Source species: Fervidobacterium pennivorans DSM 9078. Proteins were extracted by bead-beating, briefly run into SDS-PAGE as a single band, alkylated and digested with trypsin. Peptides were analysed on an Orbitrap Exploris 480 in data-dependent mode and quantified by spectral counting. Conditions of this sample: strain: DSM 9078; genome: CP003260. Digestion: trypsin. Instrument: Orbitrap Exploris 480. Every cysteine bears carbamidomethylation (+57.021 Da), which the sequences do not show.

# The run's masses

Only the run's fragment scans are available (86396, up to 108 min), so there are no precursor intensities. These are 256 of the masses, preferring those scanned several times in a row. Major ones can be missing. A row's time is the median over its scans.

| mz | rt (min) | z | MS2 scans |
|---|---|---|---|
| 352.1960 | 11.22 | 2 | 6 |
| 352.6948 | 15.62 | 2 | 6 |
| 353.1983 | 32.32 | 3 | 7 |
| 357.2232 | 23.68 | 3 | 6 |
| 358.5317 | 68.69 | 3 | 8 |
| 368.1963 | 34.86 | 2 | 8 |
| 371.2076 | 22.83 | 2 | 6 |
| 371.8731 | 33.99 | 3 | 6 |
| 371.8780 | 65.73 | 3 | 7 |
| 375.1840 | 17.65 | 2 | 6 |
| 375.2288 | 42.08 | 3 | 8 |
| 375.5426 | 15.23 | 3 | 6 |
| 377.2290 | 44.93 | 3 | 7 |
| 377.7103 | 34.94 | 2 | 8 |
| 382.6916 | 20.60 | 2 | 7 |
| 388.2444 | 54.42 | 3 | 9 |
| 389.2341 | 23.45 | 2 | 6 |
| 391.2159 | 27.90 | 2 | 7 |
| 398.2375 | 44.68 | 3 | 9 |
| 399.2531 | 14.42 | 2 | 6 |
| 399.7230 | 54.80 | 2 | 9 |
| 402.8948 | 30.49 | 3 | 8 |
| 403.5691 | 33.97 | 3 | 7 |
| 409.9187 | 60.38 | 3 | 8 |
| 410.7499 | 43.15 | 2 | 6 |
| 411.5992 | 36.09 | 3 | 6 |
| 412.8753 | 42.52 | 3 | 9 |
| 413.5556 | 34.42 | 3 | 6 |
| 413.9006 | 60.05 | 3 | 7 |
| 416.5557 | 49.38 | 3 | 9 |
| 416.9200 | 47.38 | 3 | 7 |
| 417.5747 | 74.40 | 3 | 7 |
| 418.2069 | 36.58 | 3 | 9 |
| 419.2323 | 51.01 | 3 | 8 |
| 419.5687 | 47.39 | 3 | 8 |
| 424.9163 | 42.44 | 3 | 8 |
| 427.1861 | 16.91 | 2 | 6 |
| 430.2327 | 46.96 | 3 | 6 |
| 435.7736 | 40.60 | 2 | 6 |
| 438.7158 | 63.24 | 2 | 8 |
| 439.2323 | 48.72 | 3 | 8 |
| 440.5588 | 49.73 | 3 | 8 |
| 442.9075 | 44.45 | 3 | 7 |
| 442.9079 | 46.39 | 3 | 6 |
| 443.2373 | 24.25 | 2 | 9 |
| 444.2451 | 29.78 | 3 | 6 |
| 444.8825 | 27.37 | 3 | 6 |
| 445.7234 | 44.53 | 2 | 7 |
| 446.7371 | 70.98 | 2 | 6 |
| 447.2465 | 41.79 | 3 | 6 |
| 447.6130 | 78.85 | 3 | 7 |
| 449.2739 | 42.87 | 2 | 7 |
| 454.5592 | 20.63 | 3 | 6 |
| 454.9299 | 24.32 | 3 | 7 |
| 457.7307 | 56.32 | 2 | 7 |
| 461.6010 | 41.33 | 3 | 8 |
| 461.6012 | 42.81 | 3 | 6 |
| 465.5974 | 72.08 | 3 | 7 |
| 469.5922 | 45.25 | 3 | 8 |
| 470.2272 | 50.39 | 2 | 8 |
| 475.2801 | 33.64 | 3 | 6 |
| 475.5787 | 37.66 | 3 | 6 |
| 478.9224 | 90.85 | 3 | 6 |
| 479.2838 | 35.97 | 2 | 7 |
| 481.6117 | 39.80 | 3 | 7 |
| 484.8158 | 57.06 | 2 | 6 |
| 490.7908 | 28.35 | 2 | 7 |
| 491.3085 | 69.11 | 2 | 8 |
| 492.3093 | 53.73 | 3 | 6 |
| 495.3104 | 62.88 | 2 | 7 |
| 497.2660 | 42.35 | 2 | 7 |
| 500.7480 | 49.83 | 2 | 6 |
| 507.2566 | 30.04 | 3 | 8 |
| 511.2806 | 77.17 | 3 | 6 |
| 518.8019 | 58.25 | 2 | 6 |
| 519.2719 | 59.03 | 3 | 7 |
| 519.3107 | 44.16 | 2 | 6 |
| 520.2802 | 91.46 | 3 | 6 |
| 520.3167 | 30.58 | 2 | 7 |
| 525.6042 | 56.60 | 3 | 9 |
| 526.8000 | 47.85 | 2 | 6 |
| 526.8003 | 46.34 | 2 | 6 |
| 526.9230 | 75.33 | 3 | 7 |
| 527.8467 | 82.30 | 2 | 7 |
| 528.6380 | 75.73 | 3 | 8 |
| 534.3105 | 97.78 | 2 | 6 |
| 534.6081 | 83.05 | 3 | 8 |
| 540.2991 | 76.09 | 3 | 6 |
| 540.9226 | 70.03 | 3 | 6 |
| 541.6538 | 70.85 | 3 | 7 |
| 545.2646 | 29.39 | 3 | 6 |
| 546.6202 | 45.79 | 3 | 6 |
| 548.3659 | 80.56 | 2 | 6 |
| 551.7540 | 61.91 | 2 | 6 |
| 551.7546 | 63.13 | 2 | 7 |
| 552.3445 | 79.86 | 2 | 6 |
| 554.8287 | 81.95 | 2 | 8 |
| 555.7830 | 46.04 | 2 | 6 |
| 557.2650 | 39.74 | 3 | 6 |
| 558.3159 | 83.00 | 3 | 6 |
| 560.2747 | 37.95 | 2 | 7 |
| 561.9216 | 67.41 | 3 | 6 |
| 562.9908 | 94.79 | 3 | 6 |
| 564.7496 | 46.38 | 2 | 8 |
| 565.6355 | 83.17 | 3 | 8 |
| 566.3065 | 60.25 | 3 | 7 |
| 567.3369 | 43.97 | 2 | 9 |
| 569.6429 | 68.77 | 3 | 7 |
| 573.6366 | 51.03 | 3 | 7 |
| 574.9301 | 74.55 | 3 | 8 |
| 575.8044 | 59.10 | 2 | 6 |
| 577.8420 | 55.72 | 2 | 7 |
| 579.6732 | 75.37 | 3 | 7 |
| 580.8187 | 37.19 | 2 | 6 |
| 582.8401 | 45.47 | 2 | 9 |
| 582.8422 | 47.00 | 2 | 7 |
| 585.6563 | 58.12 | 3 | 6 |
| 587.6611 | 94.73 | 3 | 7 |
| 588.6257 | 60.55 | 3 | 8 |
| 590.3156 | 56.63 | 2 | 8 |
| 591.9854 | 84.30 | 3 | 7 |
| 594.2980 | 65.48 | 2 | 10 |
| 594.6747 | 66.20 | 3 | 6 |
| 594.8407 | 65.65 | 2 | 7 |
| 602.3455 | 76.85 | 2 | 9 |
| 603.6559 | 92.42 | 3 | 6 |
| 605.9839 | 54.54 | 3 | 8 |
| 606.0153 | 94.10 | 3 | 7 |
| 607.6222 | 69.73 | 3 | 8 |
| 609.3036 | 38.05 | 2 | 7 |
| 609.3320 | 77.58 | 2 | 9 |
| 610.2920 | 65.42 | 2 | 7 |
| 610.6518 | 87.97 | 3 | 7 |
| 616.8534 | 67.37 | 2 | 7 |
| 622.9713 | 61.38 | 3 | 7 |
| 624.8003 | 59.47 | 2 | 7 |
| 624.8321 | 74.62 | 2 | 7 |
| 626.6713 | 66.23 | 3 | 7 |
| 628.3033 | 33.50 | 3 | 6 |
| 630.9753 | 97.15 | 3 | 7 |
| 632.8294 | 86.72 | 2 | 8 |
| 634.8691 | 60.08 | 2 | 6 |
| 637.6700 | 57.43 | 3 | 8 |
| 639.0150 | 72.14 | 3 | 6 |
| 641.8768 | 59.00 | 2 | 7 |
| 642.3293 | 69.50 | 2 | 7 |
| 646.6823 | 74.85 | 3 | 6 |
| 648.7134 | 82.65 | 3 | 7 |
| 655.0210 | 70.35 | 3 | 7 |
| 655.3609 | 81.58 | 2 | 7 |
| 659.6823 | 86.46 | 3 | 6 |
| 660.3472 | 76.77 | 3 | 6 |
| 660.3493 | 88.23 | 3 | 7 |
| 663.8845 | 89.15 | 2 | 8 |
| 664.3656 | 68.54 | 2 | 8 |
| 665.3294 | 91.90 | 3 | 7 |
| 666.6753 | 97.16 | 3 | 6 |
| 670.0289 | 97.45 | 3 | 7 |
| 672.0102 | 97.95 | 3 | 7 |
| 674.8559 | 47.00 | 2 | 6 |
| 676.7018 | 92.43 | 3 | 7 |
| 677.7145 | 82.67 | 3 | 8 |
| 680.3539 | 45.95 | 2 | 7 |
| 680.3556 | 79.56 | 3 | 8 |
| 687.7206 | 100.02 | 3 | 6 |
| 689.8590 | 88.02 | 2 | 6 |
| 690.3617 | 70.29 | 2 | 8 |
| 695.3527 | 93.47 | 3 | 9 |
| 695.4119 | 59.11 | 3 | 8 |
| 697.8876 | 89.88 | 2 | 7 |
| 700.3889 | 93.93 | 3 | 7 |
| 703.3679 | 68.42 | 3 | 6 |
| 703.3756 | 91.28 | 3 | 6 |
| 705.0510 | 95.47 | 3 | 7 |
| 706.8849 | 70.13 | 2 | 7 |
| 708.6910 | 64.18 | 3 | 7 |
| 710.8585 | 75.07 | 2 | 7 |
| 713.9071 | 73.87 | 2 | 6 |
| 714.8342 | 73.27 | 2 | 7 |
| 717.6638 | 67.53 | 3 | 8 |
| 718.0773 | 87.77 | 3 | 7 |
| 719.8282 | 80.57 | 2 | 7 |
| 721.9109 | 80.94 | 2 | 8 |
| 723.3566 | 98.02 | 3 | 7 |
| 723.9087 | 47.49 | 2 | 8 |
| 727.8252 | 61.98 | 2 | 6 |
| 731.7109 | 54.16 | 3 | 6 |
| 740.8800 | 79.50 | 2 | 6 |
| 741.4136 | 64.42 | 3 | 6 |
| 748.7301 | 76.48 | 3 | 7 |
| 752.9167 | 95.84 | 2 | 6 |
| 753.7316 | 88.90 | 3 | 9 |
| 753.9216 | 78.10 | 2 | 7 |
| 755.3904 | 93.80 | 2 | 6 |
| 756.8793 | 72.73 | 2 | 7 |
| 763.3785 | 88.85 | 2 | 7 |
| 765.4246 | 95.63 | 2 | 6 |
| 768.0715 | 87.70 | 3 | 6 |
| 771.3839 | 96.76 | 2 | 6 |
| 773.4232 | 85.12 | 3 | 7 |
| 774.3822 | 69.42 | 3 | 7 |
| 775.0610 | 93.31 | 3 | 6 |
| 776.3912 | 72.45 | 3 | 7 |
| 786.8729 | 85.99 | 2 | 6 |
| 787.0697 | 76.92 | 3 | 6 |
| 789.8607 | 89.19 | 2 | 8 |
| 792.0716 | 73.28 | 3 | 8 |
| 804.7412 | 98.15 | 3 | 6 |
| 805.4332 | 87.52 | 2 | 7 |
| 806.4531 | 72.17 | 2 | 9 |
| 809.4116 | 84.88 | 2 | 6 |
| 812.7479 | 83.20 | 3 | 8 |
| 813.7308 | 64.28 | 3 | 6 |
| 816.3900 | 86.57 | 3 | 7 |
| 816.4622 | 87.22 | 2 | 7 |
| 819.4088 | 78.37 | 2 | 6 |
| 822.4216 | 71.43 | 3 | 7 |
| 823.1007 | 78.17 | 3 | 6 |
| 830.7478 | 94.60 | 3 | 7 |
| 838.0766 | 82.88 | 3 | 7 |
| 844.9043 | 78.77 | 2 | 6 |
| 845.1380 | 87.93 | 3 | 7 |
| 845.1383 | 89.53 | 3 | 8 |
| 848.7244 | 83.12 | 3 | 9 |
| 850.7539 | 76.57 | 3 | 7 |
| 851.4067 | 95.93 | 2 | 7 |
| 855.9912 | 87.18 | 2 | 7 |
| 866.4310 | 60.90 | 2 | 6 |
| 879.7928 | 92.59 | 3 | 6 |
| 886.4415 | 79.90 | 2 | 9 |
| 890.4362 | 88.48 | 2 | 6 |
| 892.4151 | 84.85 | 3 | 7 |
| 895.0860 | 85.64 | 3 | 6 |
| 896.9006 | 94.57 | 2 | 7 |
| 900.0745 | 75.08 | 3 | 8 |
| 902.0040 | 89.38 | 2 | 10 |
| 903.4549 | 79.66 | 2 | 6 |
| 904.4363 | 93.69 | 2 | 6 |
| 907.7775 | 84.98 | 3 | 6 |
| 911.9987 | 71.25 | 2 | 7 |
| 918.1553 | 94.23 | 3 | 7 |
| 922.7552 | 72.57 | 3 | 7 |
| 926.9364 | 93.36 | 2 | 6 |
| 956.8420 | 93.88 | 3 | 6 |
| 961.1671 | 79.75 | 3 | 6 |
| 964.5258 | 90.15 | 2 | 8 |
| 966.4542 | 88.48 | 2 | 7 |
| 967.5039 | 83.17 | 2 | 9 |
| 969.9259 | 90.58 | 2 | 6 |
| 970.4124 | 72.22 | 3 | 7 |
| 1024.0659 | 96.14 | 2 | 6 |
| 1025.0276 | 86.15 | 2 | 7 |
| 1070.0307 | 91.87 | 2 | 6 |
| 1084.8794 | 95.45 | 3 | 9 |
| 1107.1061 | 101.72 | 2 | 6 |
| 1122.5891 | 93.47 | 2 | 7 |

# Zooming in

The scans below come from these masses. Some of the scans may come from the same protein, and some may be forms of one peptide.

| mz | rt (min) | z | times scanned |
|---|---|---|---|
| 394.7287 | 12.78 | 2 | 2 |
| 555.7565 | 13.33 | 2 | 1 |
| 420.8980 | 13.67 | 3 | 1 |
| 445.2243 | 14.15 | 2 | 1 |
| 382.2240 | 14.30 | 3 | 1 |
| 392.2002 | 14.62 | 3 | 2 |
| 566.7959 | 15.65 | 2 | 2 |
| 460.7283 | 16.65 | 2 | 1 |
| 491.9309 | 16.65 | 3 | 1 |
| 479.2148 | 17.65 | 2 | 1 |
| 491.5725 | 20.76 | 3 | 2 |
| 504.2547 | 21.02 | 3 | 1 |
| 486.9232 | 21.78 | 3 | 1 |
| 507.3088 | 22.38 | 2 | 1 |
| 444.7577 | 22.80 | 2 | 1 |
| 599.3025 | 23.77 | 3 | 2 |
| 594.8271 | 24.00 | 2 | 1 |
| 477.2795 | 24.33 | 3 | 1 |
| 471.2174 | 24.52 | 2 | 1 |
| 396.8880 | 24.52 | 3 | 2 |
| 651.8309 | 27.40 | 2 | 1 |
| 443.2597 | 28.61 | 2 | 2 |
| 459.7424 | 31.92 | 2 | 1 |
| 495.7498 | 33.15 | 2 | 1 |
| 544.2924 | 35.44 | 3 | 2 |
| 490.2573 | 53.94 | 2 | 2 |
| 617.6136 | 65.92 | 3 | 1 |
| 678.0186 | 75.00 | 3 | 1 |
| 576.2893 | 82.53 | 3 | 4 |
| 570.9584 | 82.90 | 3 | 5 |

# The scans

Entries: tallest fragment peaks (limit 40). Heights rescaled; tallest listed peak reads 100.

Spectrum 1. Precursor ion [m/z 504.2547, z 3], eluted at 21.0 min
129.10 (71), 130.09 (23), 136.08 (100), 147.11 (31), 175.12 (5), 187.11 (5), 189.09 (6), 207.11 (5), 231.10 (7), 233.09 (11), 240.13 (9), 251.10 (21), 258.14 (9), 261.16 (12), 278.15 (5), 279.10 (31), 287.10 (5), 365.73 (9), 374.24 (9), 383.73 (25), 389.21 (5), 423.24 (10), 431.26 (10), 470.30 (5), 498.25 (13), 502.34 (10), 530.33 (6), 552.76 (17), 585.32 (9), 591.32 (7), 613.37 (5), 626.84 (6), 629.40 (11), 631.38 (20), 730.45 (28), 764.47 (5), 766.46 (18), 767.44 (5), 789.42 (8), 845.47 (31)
First choice: EEAHQIREEIEK [0.90]
Annotated peaks:
147.11,y(1)
591.32,y(9)^2
626.84,y(10)^2
129.10,y(1)-H2O
130.09,y(1)-NH3
258.14,y(2)-H2O
552.76,b(9)-H2O^2
231.10,a(2)
498.25,parent-H2O^3
Likely also present: YDVEKINK (2+, m/z 504.77): y(2) 261.16, b(2) 279.10, y(3) 374.24, y(4) 502.34, y(5) 631.38, y(6) 730.45, y(7) 845.47

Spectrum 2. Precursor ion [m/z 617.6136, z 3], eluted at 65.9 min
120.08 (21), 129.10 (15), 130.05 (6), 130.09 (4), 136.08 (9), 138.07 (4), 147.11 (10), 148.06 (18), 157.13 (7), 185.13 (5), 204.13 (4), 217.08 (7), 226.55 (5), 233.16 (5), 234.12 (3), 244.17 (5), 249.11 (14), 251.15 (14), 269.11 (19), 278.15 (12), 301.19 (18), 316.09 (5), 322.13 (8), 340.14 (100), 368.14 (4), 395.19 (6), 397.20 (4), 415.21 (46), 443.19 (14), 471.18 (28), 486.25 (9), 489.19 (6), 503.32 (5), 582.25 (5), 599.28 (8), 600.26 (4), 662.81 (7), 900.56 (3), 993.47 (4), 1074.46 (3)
First choice: not identified

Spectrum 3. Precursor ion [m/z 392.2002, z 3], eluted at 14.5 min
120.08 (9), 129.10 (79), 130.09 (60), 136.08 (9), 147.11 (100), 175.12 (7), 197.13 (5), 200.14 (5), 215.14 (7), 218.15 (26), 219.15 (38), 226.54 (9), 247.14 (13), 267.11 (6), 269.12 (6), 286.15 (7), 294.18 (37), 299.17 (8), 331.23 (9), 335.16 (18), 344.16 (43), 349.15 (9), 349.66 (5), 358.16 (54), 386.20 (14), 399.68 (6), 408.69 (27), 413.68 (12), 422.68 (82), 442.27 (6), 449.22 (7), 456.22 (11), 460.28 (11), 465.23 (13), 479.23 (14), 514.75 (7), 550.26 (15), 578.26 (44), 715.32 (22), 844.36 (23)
First choice: ERYEHEIAK [0.99]
Annotated peaks:
147.11,y(1)
218.15,y(2)
331.23,y(3)
460.28,y(4)
299.17,y(5)^2
286.15,b(2)
449.22,b(3)
578.26,b(4)
715.32,b(5)
358.16,b(5)^2
844.36,b(6)
422.68,b(6)^2
479.23,b(7)^2
514.75,b(8)^2
129.10,y(1)-H2O
130.09,y(1)-NH3
200.14,y(2)-H2O
442.27,y(4)-H2O
269.12,b(2)-NH3
413.68,b(6)-H2O^2
550.26,a(4)
386.20,parent-H2O^3
267.11,int EH
136.08,imm(Y)

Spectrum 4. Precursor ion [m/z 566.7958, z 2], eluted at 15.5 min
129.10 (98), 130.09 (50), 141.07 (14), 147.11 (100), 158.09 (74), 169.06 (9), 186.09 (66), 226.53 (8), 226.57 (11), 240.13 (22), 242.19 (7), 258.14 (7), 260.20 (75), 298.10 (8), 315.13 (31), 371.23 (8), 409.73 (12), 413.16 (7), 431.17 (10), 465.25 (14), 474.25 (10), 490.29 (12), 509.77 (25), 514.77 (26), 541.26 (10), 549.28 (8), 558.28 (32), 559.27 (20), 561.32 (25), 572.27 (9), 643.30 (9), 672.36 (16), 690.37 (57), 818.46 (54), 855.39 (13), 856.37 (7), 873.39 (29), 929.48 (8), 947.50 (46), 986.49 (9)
First choice: NAEKEATEIK [0.99]
Annotated peaks:
147.11,y(1)
260.20,y(2)
490.29,y(4)
561.32,y(5)
690.37,y(6)
818.46,y(7)
409.73,y(7)^2
947.50,y(8)
474.25,y(8)^2
509.77,y(9)^2
186.09,b(2)
315.13,b(3)
572.27,b(5)
643.30,b(6)
873.39,b(8)
986.49,b(9)
129.10,y(1)-H2O
130.09,y(1)-NH3
242.19,y(2)-H2O
371.23,y(3)-H2O
672.36,y(6)-H2O
465.25,y(8)-H2O^2
169.06,b(2)-NH3
298.10,b(3)-NH3
855.39,b(8)-H2O
856.37,b(8)-NH3
158.09,a(2)
558.28,parent-NH3^2
240.13,int EK-H2O
258.14,int EK
431.17,int EATE

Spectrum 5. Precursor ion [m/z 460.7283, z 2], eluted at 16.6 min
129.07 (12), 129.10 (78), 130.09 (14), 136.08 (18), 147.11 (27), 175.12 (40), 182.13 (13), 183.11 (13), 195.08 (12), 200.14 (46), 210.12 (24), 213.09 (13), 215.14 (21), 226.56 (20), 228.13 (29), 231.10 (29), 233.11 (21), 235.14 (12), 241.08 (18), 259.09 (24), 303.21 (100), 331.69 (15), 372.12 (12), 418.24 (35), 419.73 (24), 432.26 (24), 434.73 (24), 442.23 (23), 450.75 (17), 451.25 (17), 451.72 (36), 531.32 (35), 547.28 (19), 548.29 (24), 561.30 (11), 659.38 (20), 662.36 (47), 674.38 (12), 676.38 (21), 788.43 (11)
First choice: EEMLDKR [0.99]
Annotated peaks:
175.12,y(1)
303.21,y(2)
418.24,y(3)
531.32,y(4)
662.36,y(5)
331.69,y(5)^2
259.09,b(2)
241.08,b(2)-H2O
372.12,b(3)-H2O
231.10,a(2)
451.72,parent-H2O^2

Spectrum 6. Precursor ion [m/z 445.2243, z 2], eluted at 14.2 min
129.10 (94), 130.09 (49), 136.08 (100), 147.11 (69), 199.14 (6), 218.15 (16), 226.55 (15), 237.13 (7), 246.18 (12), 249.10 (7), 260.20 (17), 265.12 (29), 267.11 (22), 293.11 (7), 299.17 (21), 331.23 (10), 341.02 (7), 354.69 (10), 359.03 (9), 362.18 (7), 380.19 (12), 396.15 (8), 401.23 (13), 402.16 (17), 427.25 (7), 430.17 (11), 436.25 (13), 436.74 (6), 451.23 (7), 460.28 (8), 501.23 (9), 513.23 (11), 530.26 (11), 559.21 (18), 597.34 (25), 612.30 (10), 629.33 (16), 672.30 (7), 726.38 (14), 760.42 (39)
Against scan 3, the neutral mass is about 285.14 Da lighter. The peaks in common include that scan's y(1), y(2), y(3), y(4) and y(5)^2. Shifted by that mass: that scan's b(4) to 293.11 (b(2) here), b(5) to 430.17 (b(3) here), b(6) to 559.21 (b(4) here).
First choice: YEHEIAK [0.99]
Annotated peaks:
147.11,y(1)
218.15,y(2)
331.23,y(3)
460.28,y(4)
597.34,y(5)
299.17,y(5)^2
726.38,y(6)
293.11,b(2)
430.17,b(3)
559.21,b(4)
672.30,b(5)
129.10,y(1)-H2O
130.09,y(1)-NH3
354.69,y(6)-H2O^2
265.12,a(2)
249.10,int EH-H2O
267.11,int EH
362.18,int HEI-H2O
380.19,int HEI
451.23,int HEIA
136.08,imm(Y)

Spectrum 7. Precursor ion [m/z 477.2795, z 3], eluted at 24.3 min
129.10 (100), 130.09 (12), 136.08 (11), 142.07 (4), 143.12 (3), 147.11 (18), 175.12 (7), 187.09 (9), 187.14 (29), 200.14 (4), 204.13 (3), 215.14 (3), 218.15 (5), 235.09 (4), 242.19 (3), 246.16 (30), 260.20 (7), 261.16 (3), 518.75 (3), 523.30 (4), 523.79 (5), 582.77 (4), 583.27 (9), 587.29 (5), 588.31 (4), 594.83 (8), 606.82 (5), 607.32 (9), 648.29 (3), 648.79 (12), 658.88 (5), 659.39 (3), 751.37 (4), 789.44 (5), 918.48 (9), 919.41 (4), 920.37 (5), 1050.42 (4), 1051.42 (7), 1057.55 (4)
First choice: LKAAKEDAETIIK [0.99]
Annotated peaks:
147.11,y(1)
260.20,y(2)
187.14,y(3)^2
789.44,y(7)
918.48,y(8)
523.79,y(9)^2
594.83,y(11)^2
658.88,y(12)^2
242.19,b(2)
1057.55,b(10)
129.10,y(1)-H2O
130.09,y(1)-NH3

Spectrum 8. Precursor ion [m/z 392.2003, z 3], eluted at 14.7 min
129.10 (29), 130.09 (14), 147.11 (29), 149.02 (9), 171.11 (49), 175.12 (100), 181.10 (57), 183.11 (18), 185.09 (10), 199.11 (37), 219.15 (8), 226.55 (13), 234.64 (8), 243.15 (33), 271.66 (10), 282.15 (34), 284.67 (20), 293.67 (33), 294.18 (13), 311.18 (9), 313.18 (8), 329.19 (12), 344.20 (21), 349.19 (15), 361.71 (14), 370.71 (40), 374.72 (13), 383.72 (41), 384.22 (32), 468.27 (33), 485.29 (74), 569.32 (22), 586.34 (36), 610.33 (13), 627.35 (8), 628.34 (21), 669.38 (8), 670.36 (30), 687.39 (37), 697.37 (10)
First choice: ERYEHEIAK [0.60] / none of these [0.40]
Annotated peaks:
147.11,y(1)
129.10,y(1)-H2O
130.09,y(1)-NH3

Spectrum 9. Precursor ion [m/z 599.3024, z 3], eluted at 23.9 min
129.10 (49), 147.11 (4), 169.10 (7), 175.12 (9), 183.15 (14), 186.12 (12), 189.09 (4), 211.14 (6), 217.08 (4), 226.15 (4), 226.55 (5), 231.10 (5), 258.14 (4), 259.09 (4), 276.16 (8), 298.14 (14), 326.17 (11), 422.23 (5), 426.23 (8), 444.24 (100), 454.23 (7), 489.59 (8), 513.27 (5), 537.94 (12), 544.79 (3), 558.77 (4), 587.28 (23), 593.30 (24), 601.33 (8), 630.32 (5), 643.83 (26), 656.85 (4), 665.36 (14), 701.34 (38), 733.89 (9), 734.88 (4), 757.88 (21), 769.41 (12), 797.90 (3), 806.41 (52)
First choice: EEAHQIREEIEKER [0.90]
Annotated peaks:
175.12,y(1)
544.79,y(8)^2
601.33,y(9)^2
665.36,y(10)^2
733.89,y(11)^2
489.59,y(11)^3
769.41,y(12)^2
513.27,y(12)^3
259.09,b(2)
656.85,y(10)-NH3^2
231.10,a(2)
593.30,parent-H2O^3

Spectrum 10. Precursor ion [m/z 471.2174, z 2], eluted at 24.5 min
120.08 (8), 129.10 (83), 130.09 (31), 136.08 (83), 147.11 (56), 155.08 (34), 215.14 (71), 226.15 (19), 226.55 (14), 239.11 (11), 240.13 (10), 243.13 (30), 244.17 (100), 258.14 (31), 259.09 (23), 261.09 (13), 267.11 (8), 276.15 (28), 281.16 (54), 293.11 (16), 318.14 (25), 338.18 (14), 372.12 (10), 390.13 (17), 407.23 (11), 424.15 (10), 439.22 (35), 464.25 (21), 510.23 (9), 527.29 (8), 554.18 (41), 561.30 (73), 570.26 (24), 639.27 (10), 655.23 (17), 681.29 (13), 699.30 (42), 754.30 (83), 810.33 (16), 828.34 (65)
First choice: IEEMYEK [0.99]
Annotated peaks:
147.11,y(1)
276.15,y(2)
439.22,y(3)
570.26,y(4)
699.30,y(5)
828.34,y(6)
243.13,b(2)
129.10,y(1)-H2O
130.09,y(1)-NH3
258.14,y(2)-H2O
681.29,y(5)-H2O
810.33,y(6)-H2O
215.14,a(2)
259.09,int EE
261.09,int EM
293.11,int YE
372.12,int EEM-H2O
390.13,int EEM
424.15,int EMY
136.08,imm(Y)

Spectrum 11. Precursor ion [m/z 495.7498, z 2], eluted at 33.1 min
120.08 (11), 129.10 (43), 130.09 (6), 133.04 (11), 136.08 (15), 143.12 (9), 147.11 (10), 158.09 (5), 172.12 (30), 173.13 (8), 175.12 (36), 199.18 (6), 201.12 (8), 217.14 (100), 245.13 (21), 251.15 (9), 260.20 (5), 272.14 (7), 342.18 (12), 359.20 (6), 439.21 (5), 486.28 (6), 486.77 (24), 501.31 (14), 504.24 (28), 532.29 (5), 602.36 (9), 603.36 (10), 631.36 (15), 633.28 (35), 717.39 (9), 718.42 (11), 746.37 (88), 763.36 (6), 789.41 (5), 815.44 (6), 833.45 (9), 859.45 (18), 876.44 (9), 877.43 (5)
First choice: MIIEAREE [0.99]
Annotated peaks:
504.24,y(4)
633.28,y(5)
746.37,y(6)
859.45,y(7)
245.13,b(2)
217.14,a(2)

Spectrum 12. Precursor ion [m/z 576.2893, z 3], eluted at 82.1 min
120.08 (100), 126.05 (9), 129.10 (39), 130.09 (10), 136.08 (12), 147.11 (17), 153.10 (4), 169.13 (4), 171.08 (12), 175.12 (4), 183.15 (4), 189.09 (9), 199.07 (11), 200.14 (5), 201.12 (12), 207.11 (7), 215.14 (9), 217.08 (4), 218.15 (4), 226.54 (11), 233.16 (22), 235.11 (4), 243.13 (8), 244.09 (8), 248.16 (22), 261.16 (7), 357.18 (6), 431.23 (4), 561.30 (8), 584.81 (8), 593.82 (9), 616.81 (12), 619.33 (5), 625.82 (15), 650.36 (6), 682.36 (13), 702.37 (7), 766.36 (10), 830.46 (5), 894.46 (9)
First choice: ESFIENLKM[+15.9949]ELETK [0.99]
Annotated peaks:
147.11,y(1)
248.16,y(2)
619.33,y(5)
766.36,y(6)
894.46,y(7)
561.30,y(9)^2
625.82,y(10)^2
682.36,y(11)^2
217.08,b(2)
129.10,y(1)-H2O
130.09,y(1)-NH3
702.37,y(6)-CH4SO
830.46,y(7)-CH4SO
593.82,y(10)-CH4SO^2
616.81,y(10)-H2O^2
650.36,y(11)-CH4SO^2
199.07,b(2)-H2O
189.09,a(2)
207.11,int SF-CO
215.14,int IE-CO
233.16,int FI-CO
235.11,int SF
243.13,int IE
244.09,int EN
261.16,int FI
357.18,int IEN
120.08,imm(F)

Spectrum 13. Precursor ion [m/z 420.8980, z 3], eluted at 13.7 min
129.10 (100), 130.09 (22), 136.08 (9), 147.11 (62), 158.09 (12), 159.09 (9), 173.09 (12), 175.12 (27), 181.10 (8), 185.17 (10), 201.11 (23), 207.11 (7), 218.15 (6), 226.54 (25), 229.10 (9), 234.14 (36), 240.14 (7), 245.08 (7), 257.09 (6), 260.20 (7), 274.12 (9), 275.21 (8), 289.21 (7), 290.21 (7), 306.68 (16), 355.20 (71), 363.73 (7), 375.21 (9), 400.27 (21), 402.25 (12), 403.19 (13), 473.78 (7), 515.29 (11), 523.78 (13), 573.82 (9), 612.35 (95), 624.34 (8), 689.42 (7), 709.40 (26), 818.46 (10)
Compared with scan 4, the neutral mass is about 128.10 Da heavier. Recurring here: that scan's y(1). Shifted by that mass, divided by the ion's charge: scan 4's y(5) to 689.42 (y(6) here), y(6) to 818.46 (y(7) here), y(7)^2 to 473.78 (y(8)^2 here), y(9)^2 to 573.82 (y(10)^2 here).
First choice: NAEKEATEIKK [0.99]
Annotated peaks:
147.11,y(1)
275.21,y(2)
689.42,y(6)
818.46,y(7)
473.78,y(8)^2
573.82,y(10)^2
129.10,y(1)-H2O
130.09,y(1)-NH3
158.09,a(2)

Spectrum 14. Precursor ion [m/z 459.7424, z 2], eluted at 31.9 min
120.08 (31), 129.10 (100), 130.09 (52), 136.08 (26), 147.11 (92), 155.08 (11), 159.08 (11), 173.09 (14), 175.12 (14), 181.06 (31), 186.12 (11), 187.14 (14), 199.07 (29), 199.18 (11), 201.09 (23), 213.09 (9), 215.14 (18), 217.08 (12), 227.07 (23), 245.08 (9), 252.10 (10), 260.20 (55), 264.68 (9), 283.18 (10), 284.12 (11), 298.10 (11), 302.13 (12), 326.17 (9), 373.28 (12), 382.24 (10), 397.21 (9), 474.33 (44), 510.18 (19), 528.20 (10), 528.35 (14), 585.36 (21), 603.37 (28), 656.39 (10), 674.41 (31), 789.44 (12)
Against scan 7, the neutral mass is about 511.35 Da lighter. Recurring here: scan 7's y(1), y(2) and y(7).
First choice: EDAETIIK [0.99]
Annotated peaks:
147.11,y(1)
260.20,y(2)
373.28,y(3)
474.33,y(4)
603.37,y(5)
674.41,y(6)
789.44,y(7)
245.08,b(2)
129.10,y(1)-H2O
130.09,y(1)-NH3
585.36,y(5)-H2O
656.39,y(6)-H2O
227.07,b(2)-H2O
298.10,b(3)-H2O
528.20,b(5)-H2O
217.08,a(2)
173.09,int AE-CO
187.14,int TI-CO
201.09,int AE
215.14,int TI
284.12,int AET-H2O
302.13,int AET

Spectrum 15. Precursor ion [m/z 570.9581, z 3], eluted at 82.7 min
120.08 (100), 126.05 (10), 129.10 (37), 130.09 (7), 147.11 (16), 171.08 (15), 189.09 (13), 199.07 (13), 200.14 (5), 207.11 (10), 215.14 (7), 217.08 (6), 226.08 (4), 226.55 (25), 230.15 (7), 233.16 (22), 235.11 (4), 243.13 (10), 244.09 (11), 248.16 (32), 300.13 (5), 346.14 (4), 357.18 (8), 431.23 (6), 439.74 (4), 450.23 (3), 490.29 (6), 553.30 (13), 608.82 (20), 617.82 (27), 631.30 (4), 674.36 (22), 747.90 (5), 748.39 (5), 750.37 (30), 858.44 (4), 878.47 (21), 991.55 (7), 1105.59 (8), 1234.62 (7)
Against scan 12, this peptide measures about 15.99 Da lighter. Shared peaks include that scan's b(2), y(1) and y(2). Shifted by that mass, divided by the ion's charge: that scan's y(6) to 750.37, y(7) to 878.47, y(9)^2 to 553.30, y(10)^2 to 617.82, y(11)^2 to 674.36.
First choice: ESFIENLKMELETK [0.99]
Annotated peaks:
147.11,y(1)
248.16,y(2)
490.29,y(4)
750.37,y(6)
878.47,y(7)
439.74,y(7)^2
991.55,y(8)
1105.59,y(9)
553.30,y(9)^2
1234.62,y(10)
617.82,y(10)^2
674.36,y(11)^2
747.90,y(12)^2
217.08,b(2)
129.10,y(1)-H2O
130.09,y(1)-NH3
230.15,y(2)-H2O
431.23,y(7)-NH3^2
608.82,y(10)-H2O^2
199.07,b(2)-H2O
346.14,b(3)-H2O
189.09,a(2)
207.11,int SF-CO
215.14,int IE-CO
226.08,int EN-H2O
235.11,int SF
243.13,int IE
244.09,int EN
357.18,int IEN
120.08,imm(F)

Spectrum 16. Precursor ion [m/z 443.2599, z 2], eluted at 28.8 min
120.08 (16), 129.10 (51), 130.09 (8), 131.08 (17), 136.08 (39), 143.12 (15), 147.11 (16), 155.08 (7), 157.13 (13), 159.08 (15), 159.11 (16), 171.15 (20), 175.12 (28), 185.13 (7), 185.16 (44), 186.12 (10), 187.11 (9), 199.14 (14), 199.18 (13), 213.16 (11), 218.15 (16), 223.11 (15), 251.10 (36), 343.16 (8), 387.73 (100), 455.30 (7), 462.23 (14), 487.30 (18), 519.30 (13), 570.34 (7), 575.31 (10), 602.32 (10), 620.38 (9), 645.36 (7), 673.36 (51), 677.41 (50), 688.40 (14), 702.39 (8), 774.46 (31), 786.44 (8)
First choice: VIADAIQR [0.90]
Annotated peaks:
175.12,y(1)
487.30,y(4)
602.32,y(5)
673.36,y(6)
786.44,y(7)
213.16,b(2)
185.16,a(2)

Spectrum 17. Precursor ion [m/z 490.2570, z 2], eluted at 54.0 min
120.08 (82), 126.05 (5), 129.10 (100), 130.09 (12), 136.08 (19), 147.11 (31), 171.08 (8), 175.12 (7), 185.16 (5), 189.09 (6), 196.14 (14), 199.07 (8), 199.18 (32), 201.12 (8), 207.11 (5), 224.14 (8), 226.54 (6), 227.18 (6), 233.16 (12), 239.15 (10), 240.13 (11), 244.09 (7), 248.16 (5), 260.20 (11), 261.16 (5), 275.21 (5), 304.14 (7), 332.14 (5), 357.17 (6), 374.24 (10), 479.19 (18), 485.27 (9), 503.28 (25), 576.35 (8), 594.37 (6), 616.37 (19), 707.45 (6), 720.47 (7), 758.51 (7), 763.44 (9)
Against scan 15, this peptide measures about 731.35 Da lighter. Shared peaks include scan 15's y(1). Shifted by that mass: scan 15's y(8) to 260.20 (y(2) here), y(9) to 374.24 (y(3) here), y(10) to 503.28 (y(4) here).
First choice: ESFIENLK [0.99]
Annotated peaks:
147.11,y(1)
260.20,y(2)
374.24,y(3)
503.28,y(4)
616.37,y(5)
763.44,y(6)
129.10,y(1)-H2O
130.09,y(1)-NH3
485.27,y(4)-H2O
199.07,b(2)-H2O
189.09,a(2)
120.08,imm(F)

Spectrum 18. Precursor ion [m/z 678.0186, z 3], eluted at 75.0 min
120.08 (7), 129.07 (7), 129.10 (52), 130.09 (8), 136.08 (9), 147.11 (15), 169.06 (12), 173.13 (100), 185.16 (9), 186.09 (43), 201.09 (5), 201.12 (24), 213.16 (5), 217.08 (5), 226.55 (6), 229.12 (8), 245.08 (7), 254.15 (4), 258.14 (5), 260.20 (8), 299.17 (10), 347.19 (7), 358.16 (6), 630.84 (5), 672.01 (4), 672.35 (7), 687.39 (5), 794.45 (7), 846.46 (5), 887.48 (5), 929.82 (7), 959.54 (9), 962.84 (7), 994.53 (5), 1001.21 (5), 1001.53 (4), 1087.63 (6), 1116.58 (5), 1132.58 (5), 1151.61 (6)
Relative to scan 14, this peptide measures about 1113.56 Da heavier. Recurring here: that scan's b(2), y(1) and y(2).
First choice: EDAETIIKNAEKEATEIK [0.90]
Annotated peaks:
147.11,y(1)
260.20,y(2)
1132.58,y(10)
630.84,y(11)^2
687.39,y(12)^2
794.45,y(14)^2
245.08,b(2)
129.10,y(1)-H2O
130.09,y(1)-NH3
217.08,a(2)
672.01,parent-H2O^3
672.35,parent-NH3^3

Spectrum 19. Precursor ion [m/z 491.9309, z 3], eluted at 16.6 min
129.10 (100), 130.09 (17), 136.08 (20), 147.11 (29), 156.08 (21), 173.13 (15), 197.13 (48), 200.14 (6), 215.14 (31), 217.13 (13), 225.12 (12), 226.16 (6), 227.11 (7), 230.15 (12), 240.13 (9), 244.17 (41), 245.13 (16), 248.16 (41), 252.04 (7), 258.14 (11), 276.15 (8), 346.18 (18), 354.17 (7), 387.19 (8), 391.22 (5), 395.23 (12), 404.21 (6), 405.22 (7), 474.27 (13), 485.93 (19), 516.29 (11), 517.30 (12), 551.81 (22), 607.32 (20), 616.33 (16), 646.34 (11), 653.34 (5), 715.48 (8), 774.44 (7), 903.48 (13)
First choice: ELEAKEKEIQEK [0.99]
Annotated peaks:
147.11,y(1)
276.15,y(2)
404.21,y(3)
517.30,y(4)
646.34,y(5)
774.44,y(6)
903.48,y(7)
516.29,y(8)^2
551.81,y(9)^2
616.33,y(10)^2
129.10,y(1)-H2O
130.09,y(1)-NH3
258.14,y(2)-H2O
387.19,y(3)-NH3
607.32,y(10)-H2O^2
225.12,b(2)-H2O
354.17,b(3)-H2O
215.14,a(2)
485.93,parent-H2O^3

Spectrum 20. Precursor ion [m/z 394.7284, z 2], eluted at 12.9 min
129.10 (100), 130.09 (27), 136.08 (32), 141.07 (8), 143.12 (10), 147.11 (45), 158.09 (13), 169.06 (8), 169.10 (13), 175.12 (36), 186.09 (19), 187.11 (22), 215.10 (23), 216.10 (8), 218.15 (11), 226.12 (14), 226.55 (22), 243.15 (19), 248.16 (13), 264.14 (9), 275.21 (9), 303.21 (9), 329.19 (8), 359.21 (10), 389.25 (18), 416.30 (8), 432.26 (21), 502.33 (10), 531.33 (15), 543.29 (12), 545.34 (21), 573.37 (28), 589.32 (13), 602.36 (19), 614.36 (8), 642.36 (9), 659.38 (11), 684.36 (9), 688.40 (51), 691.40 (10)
First choice: AKELEAK [0.99]
Annotated peaks:
147.11,y(1)
218.15,y(2)
589.32,y(5)
359.21,y(6)^2
329.19,b(3)
642.36,b(6)
129.10,y(1)-H2O
130.09,y(1)-NH3

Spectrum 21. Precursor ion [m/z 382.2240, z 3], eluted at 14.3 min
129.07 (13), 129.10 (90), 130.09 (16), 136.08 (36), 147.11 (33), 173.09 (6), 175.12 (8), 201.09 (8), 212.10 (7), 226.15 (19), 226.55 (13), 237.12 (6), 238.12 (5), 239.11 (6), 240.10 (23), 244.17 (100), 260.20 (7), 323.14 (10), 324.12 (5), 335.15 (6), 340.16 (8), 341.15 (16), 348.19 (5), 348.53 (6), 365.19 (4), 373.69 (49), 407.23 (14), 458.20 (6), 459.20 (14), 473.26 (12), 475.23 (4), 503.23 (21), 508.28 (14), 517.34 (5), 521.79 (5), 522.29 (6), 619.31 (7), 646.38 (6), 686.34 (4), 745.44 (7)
First choice: AKAEVEKEIK [0.90]
Annotated peaks:
147.11,y(1)
260.20,y(2)
517.34,y(4)
646.38,y(5)
745.44,y(6)
473.26,y(8)^2
129.10,y(1)-H2O
130.09,y(1)-NH3

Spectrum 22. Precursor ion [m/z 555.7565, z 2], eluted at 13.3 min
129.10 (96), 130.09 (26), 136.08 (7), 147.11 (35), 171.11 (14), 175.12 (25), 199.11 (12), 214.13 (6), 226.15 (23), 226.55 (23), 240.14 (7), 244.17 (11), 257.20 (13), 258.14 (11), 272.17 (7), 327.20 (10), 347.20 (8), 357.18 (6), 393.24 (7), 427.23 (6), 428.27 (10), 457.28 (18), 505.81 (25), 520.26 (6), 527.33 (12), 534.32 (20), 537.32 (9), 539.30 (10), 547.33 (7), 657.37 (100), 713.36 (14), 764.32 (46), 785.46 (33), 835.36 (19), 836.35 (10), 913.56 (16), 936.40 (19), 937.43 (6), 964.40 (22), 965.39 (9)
First choice: ARYEEDAEK [0.98]
Annotated peaks:
147.11,y(1)
347.20,y(3)
520.26,b(4)
764.32,b(6)
835.36,b(7)
964.40,b(8)
129.10,y(1)-H2O
130.09,y(1)-NH3
258.14,y(2)-H2O
936.40,a(8)
136.08,imm(Y)

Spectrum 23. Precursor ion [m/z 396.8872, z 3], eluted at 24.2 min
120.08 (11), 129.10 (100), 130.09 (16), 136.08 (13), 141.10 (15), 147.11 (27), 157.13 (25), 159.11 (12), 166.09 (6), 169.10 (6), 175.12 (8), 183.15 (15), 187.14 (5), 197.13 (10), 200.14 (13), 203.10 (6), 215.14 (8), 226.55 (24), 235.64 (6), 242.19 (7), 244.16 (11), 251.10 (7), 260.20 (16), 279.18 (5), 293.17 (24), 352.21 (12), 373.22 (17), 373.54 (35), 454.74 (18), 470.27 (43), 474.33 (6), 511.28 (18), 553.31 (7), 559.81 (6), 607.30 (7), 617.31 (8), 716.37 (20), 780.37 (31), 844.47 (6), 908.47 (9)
Relative to scan 7, this peptide measures about 241.18 Da lighter. Recurring here: that scan's y(1), y(2) and y(3)^2.
First choice: AAKEDAETIIK [0.90]
Annotated peaks:
147.11,y(1)
260.20,y(2)
187.14,y(3)^2
474.33,y(4)
129.10,y(1)-H2O
130.09,y(1)-NH3
242.19,y(2)-H2O
Likely also present: APLKYM[+15.9949]PPTR (3+, m/z 397.22): b(2) 169.10, y(1) 175.12, y(3) 373.22, y(4) 470.27, y(5) 617.31, y(6) 780.37, y(7) 908.47

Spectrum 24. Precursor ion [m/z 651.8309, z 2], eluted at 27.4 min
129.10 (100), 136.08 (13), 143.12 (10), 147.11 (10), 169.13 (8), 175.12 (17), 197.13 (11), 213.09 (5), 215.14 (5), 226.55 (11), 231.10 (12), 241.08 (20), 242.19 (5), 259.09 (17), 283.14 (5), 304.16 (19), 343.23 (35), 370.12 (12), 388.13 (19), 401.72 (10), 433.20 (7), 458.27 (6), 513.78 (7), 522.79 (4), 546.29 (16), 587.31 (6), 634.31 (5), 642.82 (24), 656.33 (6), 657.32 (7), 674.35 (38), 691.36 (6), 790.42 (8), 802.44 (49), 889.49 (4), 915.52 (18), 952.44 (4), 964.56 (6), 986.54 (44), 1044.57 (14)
First choice: EEEIKQLEER [0.99]
Annotated peaks:
175.12,y(1)
304.16,y(2)
433.20,y(3)
546.29,y(4)
674.35,y(5)
802.44,y(6)
401.72,y(6)^2
915.52,y(7)
458.27,y(7)^2
1044.57,y(8)
522.79,y(8)^2
587.31,y(9)^2
259.09,b(2)
388.13,b(3)
656.33,y(5)-H2O
657.32,y(5)-NH3
513.78,y(8)-H2O^2
241.08,b(2)-H2O
370.12,b(3)-H2O
231.10,a(2)
642.82,parent-H2O^2
242.19,int IK

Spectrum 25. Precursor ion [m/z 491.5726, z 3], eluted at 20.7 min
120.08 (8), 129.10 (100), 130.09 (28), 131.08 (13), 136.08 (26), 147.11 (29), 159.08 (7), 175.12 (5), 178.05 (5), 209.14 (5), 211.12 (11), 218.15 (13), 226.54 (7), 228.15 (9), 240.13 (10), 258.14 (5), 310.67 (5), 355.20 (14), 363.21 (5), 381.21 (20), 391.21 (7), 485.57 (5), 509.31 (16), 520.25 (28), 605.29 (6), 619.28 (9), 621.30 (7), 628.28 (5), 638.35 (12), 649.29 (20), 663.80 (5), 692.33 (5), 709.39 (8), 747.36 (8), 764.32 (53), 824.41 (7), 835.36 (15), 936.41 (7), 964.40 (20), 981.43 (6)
Compared with scan 22, this peptide measures about 362.20 Da heavier. Recurring here: that scan's b(4), b(6), b(7), b(8) and y(1). Moved by the same mass: that scan's y(3) to 709.39 (y(6) here).
First choice: ARYEEDAEKYAK [0.99]
Annotated peaks:
147.11,y(1)
218.15,y(2)
381.21,y(3)
509.31,y(4)
638.35,y(5)
709.39,y(6)
355.20,y(6)^2
824.41,y(7)
228.15,b(2)
391.21,b(3)
520.25,b(4)
649.29,b(5)
764.32,b(6)
835.36,b(7)
964.40,b(8)
628.28,b(10)^2
663.80,b(11)^2
129.10,y(1)-H2O
130.09,y(1)-NH3
310.67,y(5)-H2O^2
692.33,y(11)-H2O^2
211.12,b(2)-NH3
619.28,b(10)-H2O^2
621.30,a(5)
936.41,a(8)
485.57,parent-H2O^3
240.13,int EK-H2O
258.14,int EK
136.08,imm(Y)

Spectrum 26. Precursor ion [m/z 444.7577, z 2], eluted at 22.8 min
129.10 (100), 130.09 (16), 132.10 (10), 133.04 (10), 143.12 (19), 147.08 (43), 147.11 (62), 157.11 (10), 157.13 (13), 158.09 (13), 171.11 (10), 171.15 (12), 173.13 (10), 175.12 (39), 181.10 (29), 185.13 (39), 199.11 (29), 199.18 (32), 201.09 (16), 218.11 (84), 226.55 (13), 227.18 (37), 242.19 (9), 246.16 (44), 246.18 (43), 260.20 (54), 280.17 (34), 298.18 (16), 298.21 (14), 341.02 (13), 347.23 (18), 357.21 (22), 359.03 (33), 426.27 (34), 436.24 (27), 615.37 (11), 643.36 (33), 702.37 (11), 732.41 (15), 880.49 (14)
First choice: RMIIEAR [0.95]
Annotated peaks:
175.12,y(1)
246.16,y(2)
732.41,y(6)
643.36,b(5)
157.11,y(1)-H2O
158.09,y(1)-NH3
615.37,a(5)
436.24,parent-NH3^2

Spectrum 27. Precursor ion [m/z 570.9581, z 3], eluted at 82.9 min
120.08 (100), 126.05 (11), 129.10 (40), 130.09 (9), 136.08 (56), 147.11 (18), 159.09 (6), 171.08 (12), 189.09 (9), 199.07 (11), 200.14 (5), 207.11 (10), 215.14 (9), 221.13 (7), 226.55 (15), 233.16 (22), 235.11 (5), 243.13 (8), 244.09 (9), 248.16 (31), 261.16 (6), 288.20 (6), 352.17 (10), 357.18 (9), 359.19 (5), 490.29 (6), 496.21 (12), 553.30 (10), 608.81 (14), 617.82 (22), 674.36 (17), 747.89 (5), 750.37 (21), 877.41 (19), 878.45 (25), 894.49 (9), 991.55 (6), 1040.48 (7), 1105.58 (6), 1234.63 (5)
The same precursor as scan 15 and at about the same time. Recurring here: that scan's y(6), y(8), y(9), y(9)^2, y(10), y(10)^2, y(11)^2 and y(12)^2.
First choice: ESFIENLKMELETK [0.99]
Annotated peaks:
147.11,y(1)
248.16,y(2)
490.29,y(4)
750.37,y(6)
991.55,y(8)
1105.58,y(9)
553.30,y(9)^2
1234.63,y(10)
617.82,y(10)^2
674.36,y(11)^2
747.89,y(12)^2
129.10,y(1)-H2O
130.09,y(1)-NH3
359.19,y(3)-H2O
608.81,y(10)-H2O^2
199.07,b(2)-H2O
189.09,a(2)
207.11,int SF-CO
215.14,int IE-CO
233.16,int FI-CO
235.11,int SF
243.13,int IE
244.09,int EN
261.16,int FI
357.18,int IEN
120.08,imm(F)

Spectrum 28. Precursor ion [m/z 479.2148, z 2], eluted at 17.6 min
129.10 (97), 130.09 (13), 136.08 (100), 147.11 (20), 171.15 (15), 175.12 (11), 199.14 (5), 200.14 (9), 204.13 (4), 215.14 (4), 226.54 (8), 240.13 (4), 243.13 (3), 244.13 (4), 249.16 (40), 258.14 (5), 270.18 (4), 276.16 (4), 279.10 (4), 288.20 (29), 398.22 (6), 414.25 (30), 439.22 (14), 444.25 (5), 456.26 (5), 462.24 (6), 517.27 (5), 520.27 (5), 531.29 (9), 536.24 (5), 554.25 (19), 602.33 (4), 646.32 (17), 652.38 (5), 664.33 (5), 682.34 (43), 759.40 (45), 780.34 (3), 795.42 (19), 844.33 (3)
Relative to scan 10, the neutral mass is about 15.99 Da heavier. Recurring here: that scan's b(2), y(1), y(2) and y(3). Shifted by that mass: that scan's y(6) to 844.33.
First choice: IEEM[+15.9949]YEK [0.99]
Annotated peaks:
147.11,y(1)
276.16,y(2)
439.22,y(3)
844.33,y(6)
243.13,b(2)
129.10,y(1)-H2O
130.09,y(1)-NH3
258.14,y(2)-H2O
780.34,y(6)-CH4SO
215.14,a(2)
136.08,imm(Y)
Likely also present: YLKDYEK (2+, m/z 479.75): b(4) 520.27, y(4) 554.25, y(5) 682.34, y(6) 795.42

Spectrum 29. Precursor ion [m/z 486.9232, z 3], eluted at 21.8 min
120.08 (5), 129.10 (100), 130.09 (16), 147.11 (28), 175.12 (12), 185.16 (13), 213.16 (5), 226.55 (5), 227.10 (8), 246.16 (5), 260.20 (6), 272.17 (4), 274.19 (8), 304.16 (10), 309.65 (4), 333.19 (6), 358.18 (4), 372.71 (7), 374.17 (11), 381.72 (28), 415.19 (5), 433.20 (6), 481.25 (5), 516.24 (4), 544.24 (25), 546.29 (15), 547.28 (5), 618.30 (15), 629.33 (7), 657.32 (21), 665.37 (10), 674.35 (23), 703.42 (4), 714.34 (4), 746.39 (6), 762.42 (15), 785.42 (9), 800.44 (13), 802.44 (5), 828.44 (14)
Relative to scan 24, the neutral mass is about 156.10 Da heavier. Recurring here: that scan's y(1), y(2), y(3), y(4), y(5) and y(6). Moved by the same mass: scan 24's b(2) to 415.19 (b(3) here), b(3) to 544.24 (b(4) here).
First choice: REEEIKQLEER [0.99]
Annotated peaks:
175.12,y(1)
304.16,y(2)
433.20,y(3)
546.29,y(4)
674.35,y(5)
802.44,y(6)
415.19,b(3)
544.24,b(4)
657.32,b(5)
785.42,b(6)
516.24,a(4)
629.33,a(5)
481.25,parent-NH3^3

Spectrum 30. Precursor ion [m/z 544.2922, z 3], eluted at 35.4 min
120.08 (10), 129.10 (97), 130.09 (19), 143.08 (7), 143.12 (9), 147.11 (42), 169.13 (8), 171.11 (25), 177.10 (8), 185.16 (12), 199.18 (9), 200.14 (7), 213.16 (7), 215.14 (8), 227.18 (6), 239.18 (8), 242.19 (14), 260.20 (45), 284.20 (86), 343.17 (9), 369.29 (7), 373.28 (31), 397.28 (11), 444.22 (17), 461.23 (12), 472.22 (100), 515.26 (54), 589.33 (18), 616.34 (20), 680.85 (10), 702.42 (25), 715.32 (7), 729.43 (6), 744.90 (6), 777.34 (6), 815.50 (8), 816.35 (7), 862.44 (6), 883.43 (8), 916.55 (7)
Against scan 23, the neutral mass is about 442.21 Da heavier. Recurring here: scan 23's y(1). Shifted by that mass: scan 23's y(2) to 702.42 (y(6) here), y(4) to 916.55 (y(8) here).
First choice: AAKEDAETIIKNAEK [0.99]
Annotated peaks:
147.11,y(1)
461.23,y(4)
589.33,y(5)
702.42,y(6)
815.50,y(7)
916.55,y(8)
680.85,y(12)^2
744.90,y(13)^2
143.08,b(2)
715.32,b(7)
129.10,y(1)-H2O
130.09,y(1)-NH3

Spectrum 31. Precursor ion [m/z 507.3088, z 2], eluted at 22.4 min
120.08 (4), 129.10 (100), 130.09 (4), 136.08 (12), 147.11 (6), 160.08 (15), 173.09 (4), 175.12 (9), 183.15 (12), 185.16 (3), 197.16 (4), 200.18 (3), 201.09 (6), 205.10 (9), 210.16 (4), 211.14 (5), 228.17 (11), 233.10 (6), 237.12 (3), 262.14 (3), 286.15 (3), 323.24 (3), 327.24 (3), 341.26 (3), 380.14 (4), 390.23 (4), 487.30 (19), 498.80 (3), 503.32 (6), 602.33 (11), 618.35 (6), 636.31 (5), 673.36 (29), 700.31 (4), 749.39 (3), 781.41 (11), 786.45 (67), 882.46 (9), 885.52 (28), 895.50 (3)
Against scan 16, this peptide measures about 128.10 Da heavier. The peaks in common include scan 16's y(1), y(4), y(5), y(6) and y(7). Moved by the same mass: that scan's b(2) to 341.26 (b(3) here).
First choice: KVIADAIQR [0.99]
Annotated peaks:
175.12,y(1)
487.30,y(4)
602.33,y(5)
673.36,y(6)
786.45,y(7)
885.52,y(8)
228.17,b(2)
341.26,b(3)
286.15,y(2)-NH3
210.16,b(2)-H2O
211.14,b(2)-NH3
323.24,b(3)-H2O
200.18,a(2)
498.80,parent-NH3^2

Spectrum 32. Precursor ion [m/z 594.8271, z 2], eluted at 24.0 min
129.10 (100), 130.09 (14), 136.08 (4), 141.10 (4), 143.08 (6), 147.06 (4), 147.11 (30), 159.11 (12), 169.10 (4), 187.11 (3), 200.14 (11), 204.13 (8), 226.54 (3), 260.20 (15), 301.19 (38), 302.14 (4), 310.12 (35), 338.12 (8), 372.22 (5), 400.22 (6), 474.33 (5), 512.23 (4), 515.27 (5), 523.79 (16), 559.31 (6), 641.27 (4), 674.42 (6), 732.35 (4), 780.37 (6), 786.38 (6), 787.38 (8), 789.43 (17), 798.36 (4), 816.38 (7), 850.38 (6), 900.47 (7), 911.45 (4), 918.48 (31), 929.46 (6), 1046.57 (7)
The same neutral mass as scan 23, in a different charge state and at about the same time. Recurring here: that scan's y(1), y(2) and y(4).
First choice: AAKEDAETIIK [0.99]
Annotated peaks:
147.11,y(1)
260.20,y(2)
474.33,y(4)
674.42,y(6)
789.43,y(7)
918.48,y(8)
1046.57,y(9)
523.79,y(9)^2
559.31,y(10)^2
143.08,b(2)
400.22,b(4)
816.38,b(8)
929.46,b(9)
129.10,y(1)-H2O
130.09,y(1)-NH3
900.47,y(8)-H2O
515.27,y(9)-NH3^2
798.36,b(8)-H2O
911.45,b(9)-H2O
372.22,a(4)
200.14,int AK
302.14,int AET

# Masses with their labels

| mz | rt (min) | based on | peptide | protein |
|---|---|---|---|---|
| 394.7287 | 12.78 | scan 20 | AKELEAK | rny |
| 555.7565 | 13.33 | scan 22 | ARYEEDAEK | rny |
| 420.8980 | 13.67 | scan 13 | NAEKEATEIKK | rny |
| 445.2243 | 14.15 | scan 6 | YEHEIAK | rny |
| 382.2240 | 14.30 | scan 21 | AKAEVEKEIK | rny |
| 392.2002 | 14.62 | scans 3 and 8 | ERYEHEIAK | rny |
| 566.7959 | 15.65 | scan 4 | NAEKEATEIK | rny |
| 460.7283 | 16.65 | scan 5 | EEMLDKR | rny |
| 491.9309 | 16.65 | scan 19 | ELEAKEKEIQEK | rny |
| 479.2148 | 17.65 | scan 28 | IEEM[+15.9949]YEK | rny |
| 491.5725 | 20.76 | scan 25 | ARYEEDAEKYAK | rny |
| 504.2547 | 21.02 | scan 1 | EEAHQIREEIEK | rny |
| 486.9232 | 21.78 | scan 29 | REEEIKQLEER | rny |
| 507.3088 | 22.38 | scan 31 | KVIADAIQR | rny |
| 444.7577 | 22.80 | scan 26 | RMIIEAR | rny |
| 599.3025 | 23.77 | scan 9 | EEAHQIREEIEKER | rny |
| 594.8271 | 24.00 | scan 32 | AAKEDAETIIK | rny |
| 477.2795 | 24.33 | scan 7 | LKAAKEDAETIIK | rny |
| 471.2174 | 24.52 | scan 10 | IEEMYEK | rny |
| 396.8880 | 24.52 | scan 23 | AAKEDAETIIK | rny |
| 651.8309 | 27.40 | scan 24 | EEEIKQLEER | rny |
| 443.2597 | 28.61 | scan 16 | VIADAIQR | rny |
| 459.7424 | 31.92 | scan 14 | EDAETIIK | rny |
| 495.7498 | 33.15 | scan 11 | MIIEAREE | rny |
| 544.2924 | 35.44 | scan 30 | AAKEDAETIIKNAEK | rny |
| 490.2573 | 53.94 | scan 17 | ESFIENLK | rny |
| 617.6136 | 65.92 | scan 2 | unassigned | - |
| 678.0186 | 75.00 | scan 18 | EDAETIIKNAEKEATEIK | rny |
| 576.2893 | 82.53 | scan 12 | ESFIENLKM[+15.9949]ELETK | rny |
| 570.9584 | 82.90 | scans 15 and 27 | ESFIENLKMELETK | rny |

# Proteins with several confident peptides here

- Scans 1, 3, 4, 5, 6, 7, 9, 10, 11, 12, 13, 14, 15, 16, 17, 18, 19, 20, 21, 22, 23, 24, 25, 26, 27, 28, 29, 30, 31 and 32: 26 peptides of Ribonuclease Y (rny, H9UDW2). These scans cover residues 37-81, 84-94, 106-140, 162-170, 177-197 and 281-297 of its 517 residues. Scan 8 may belong here too.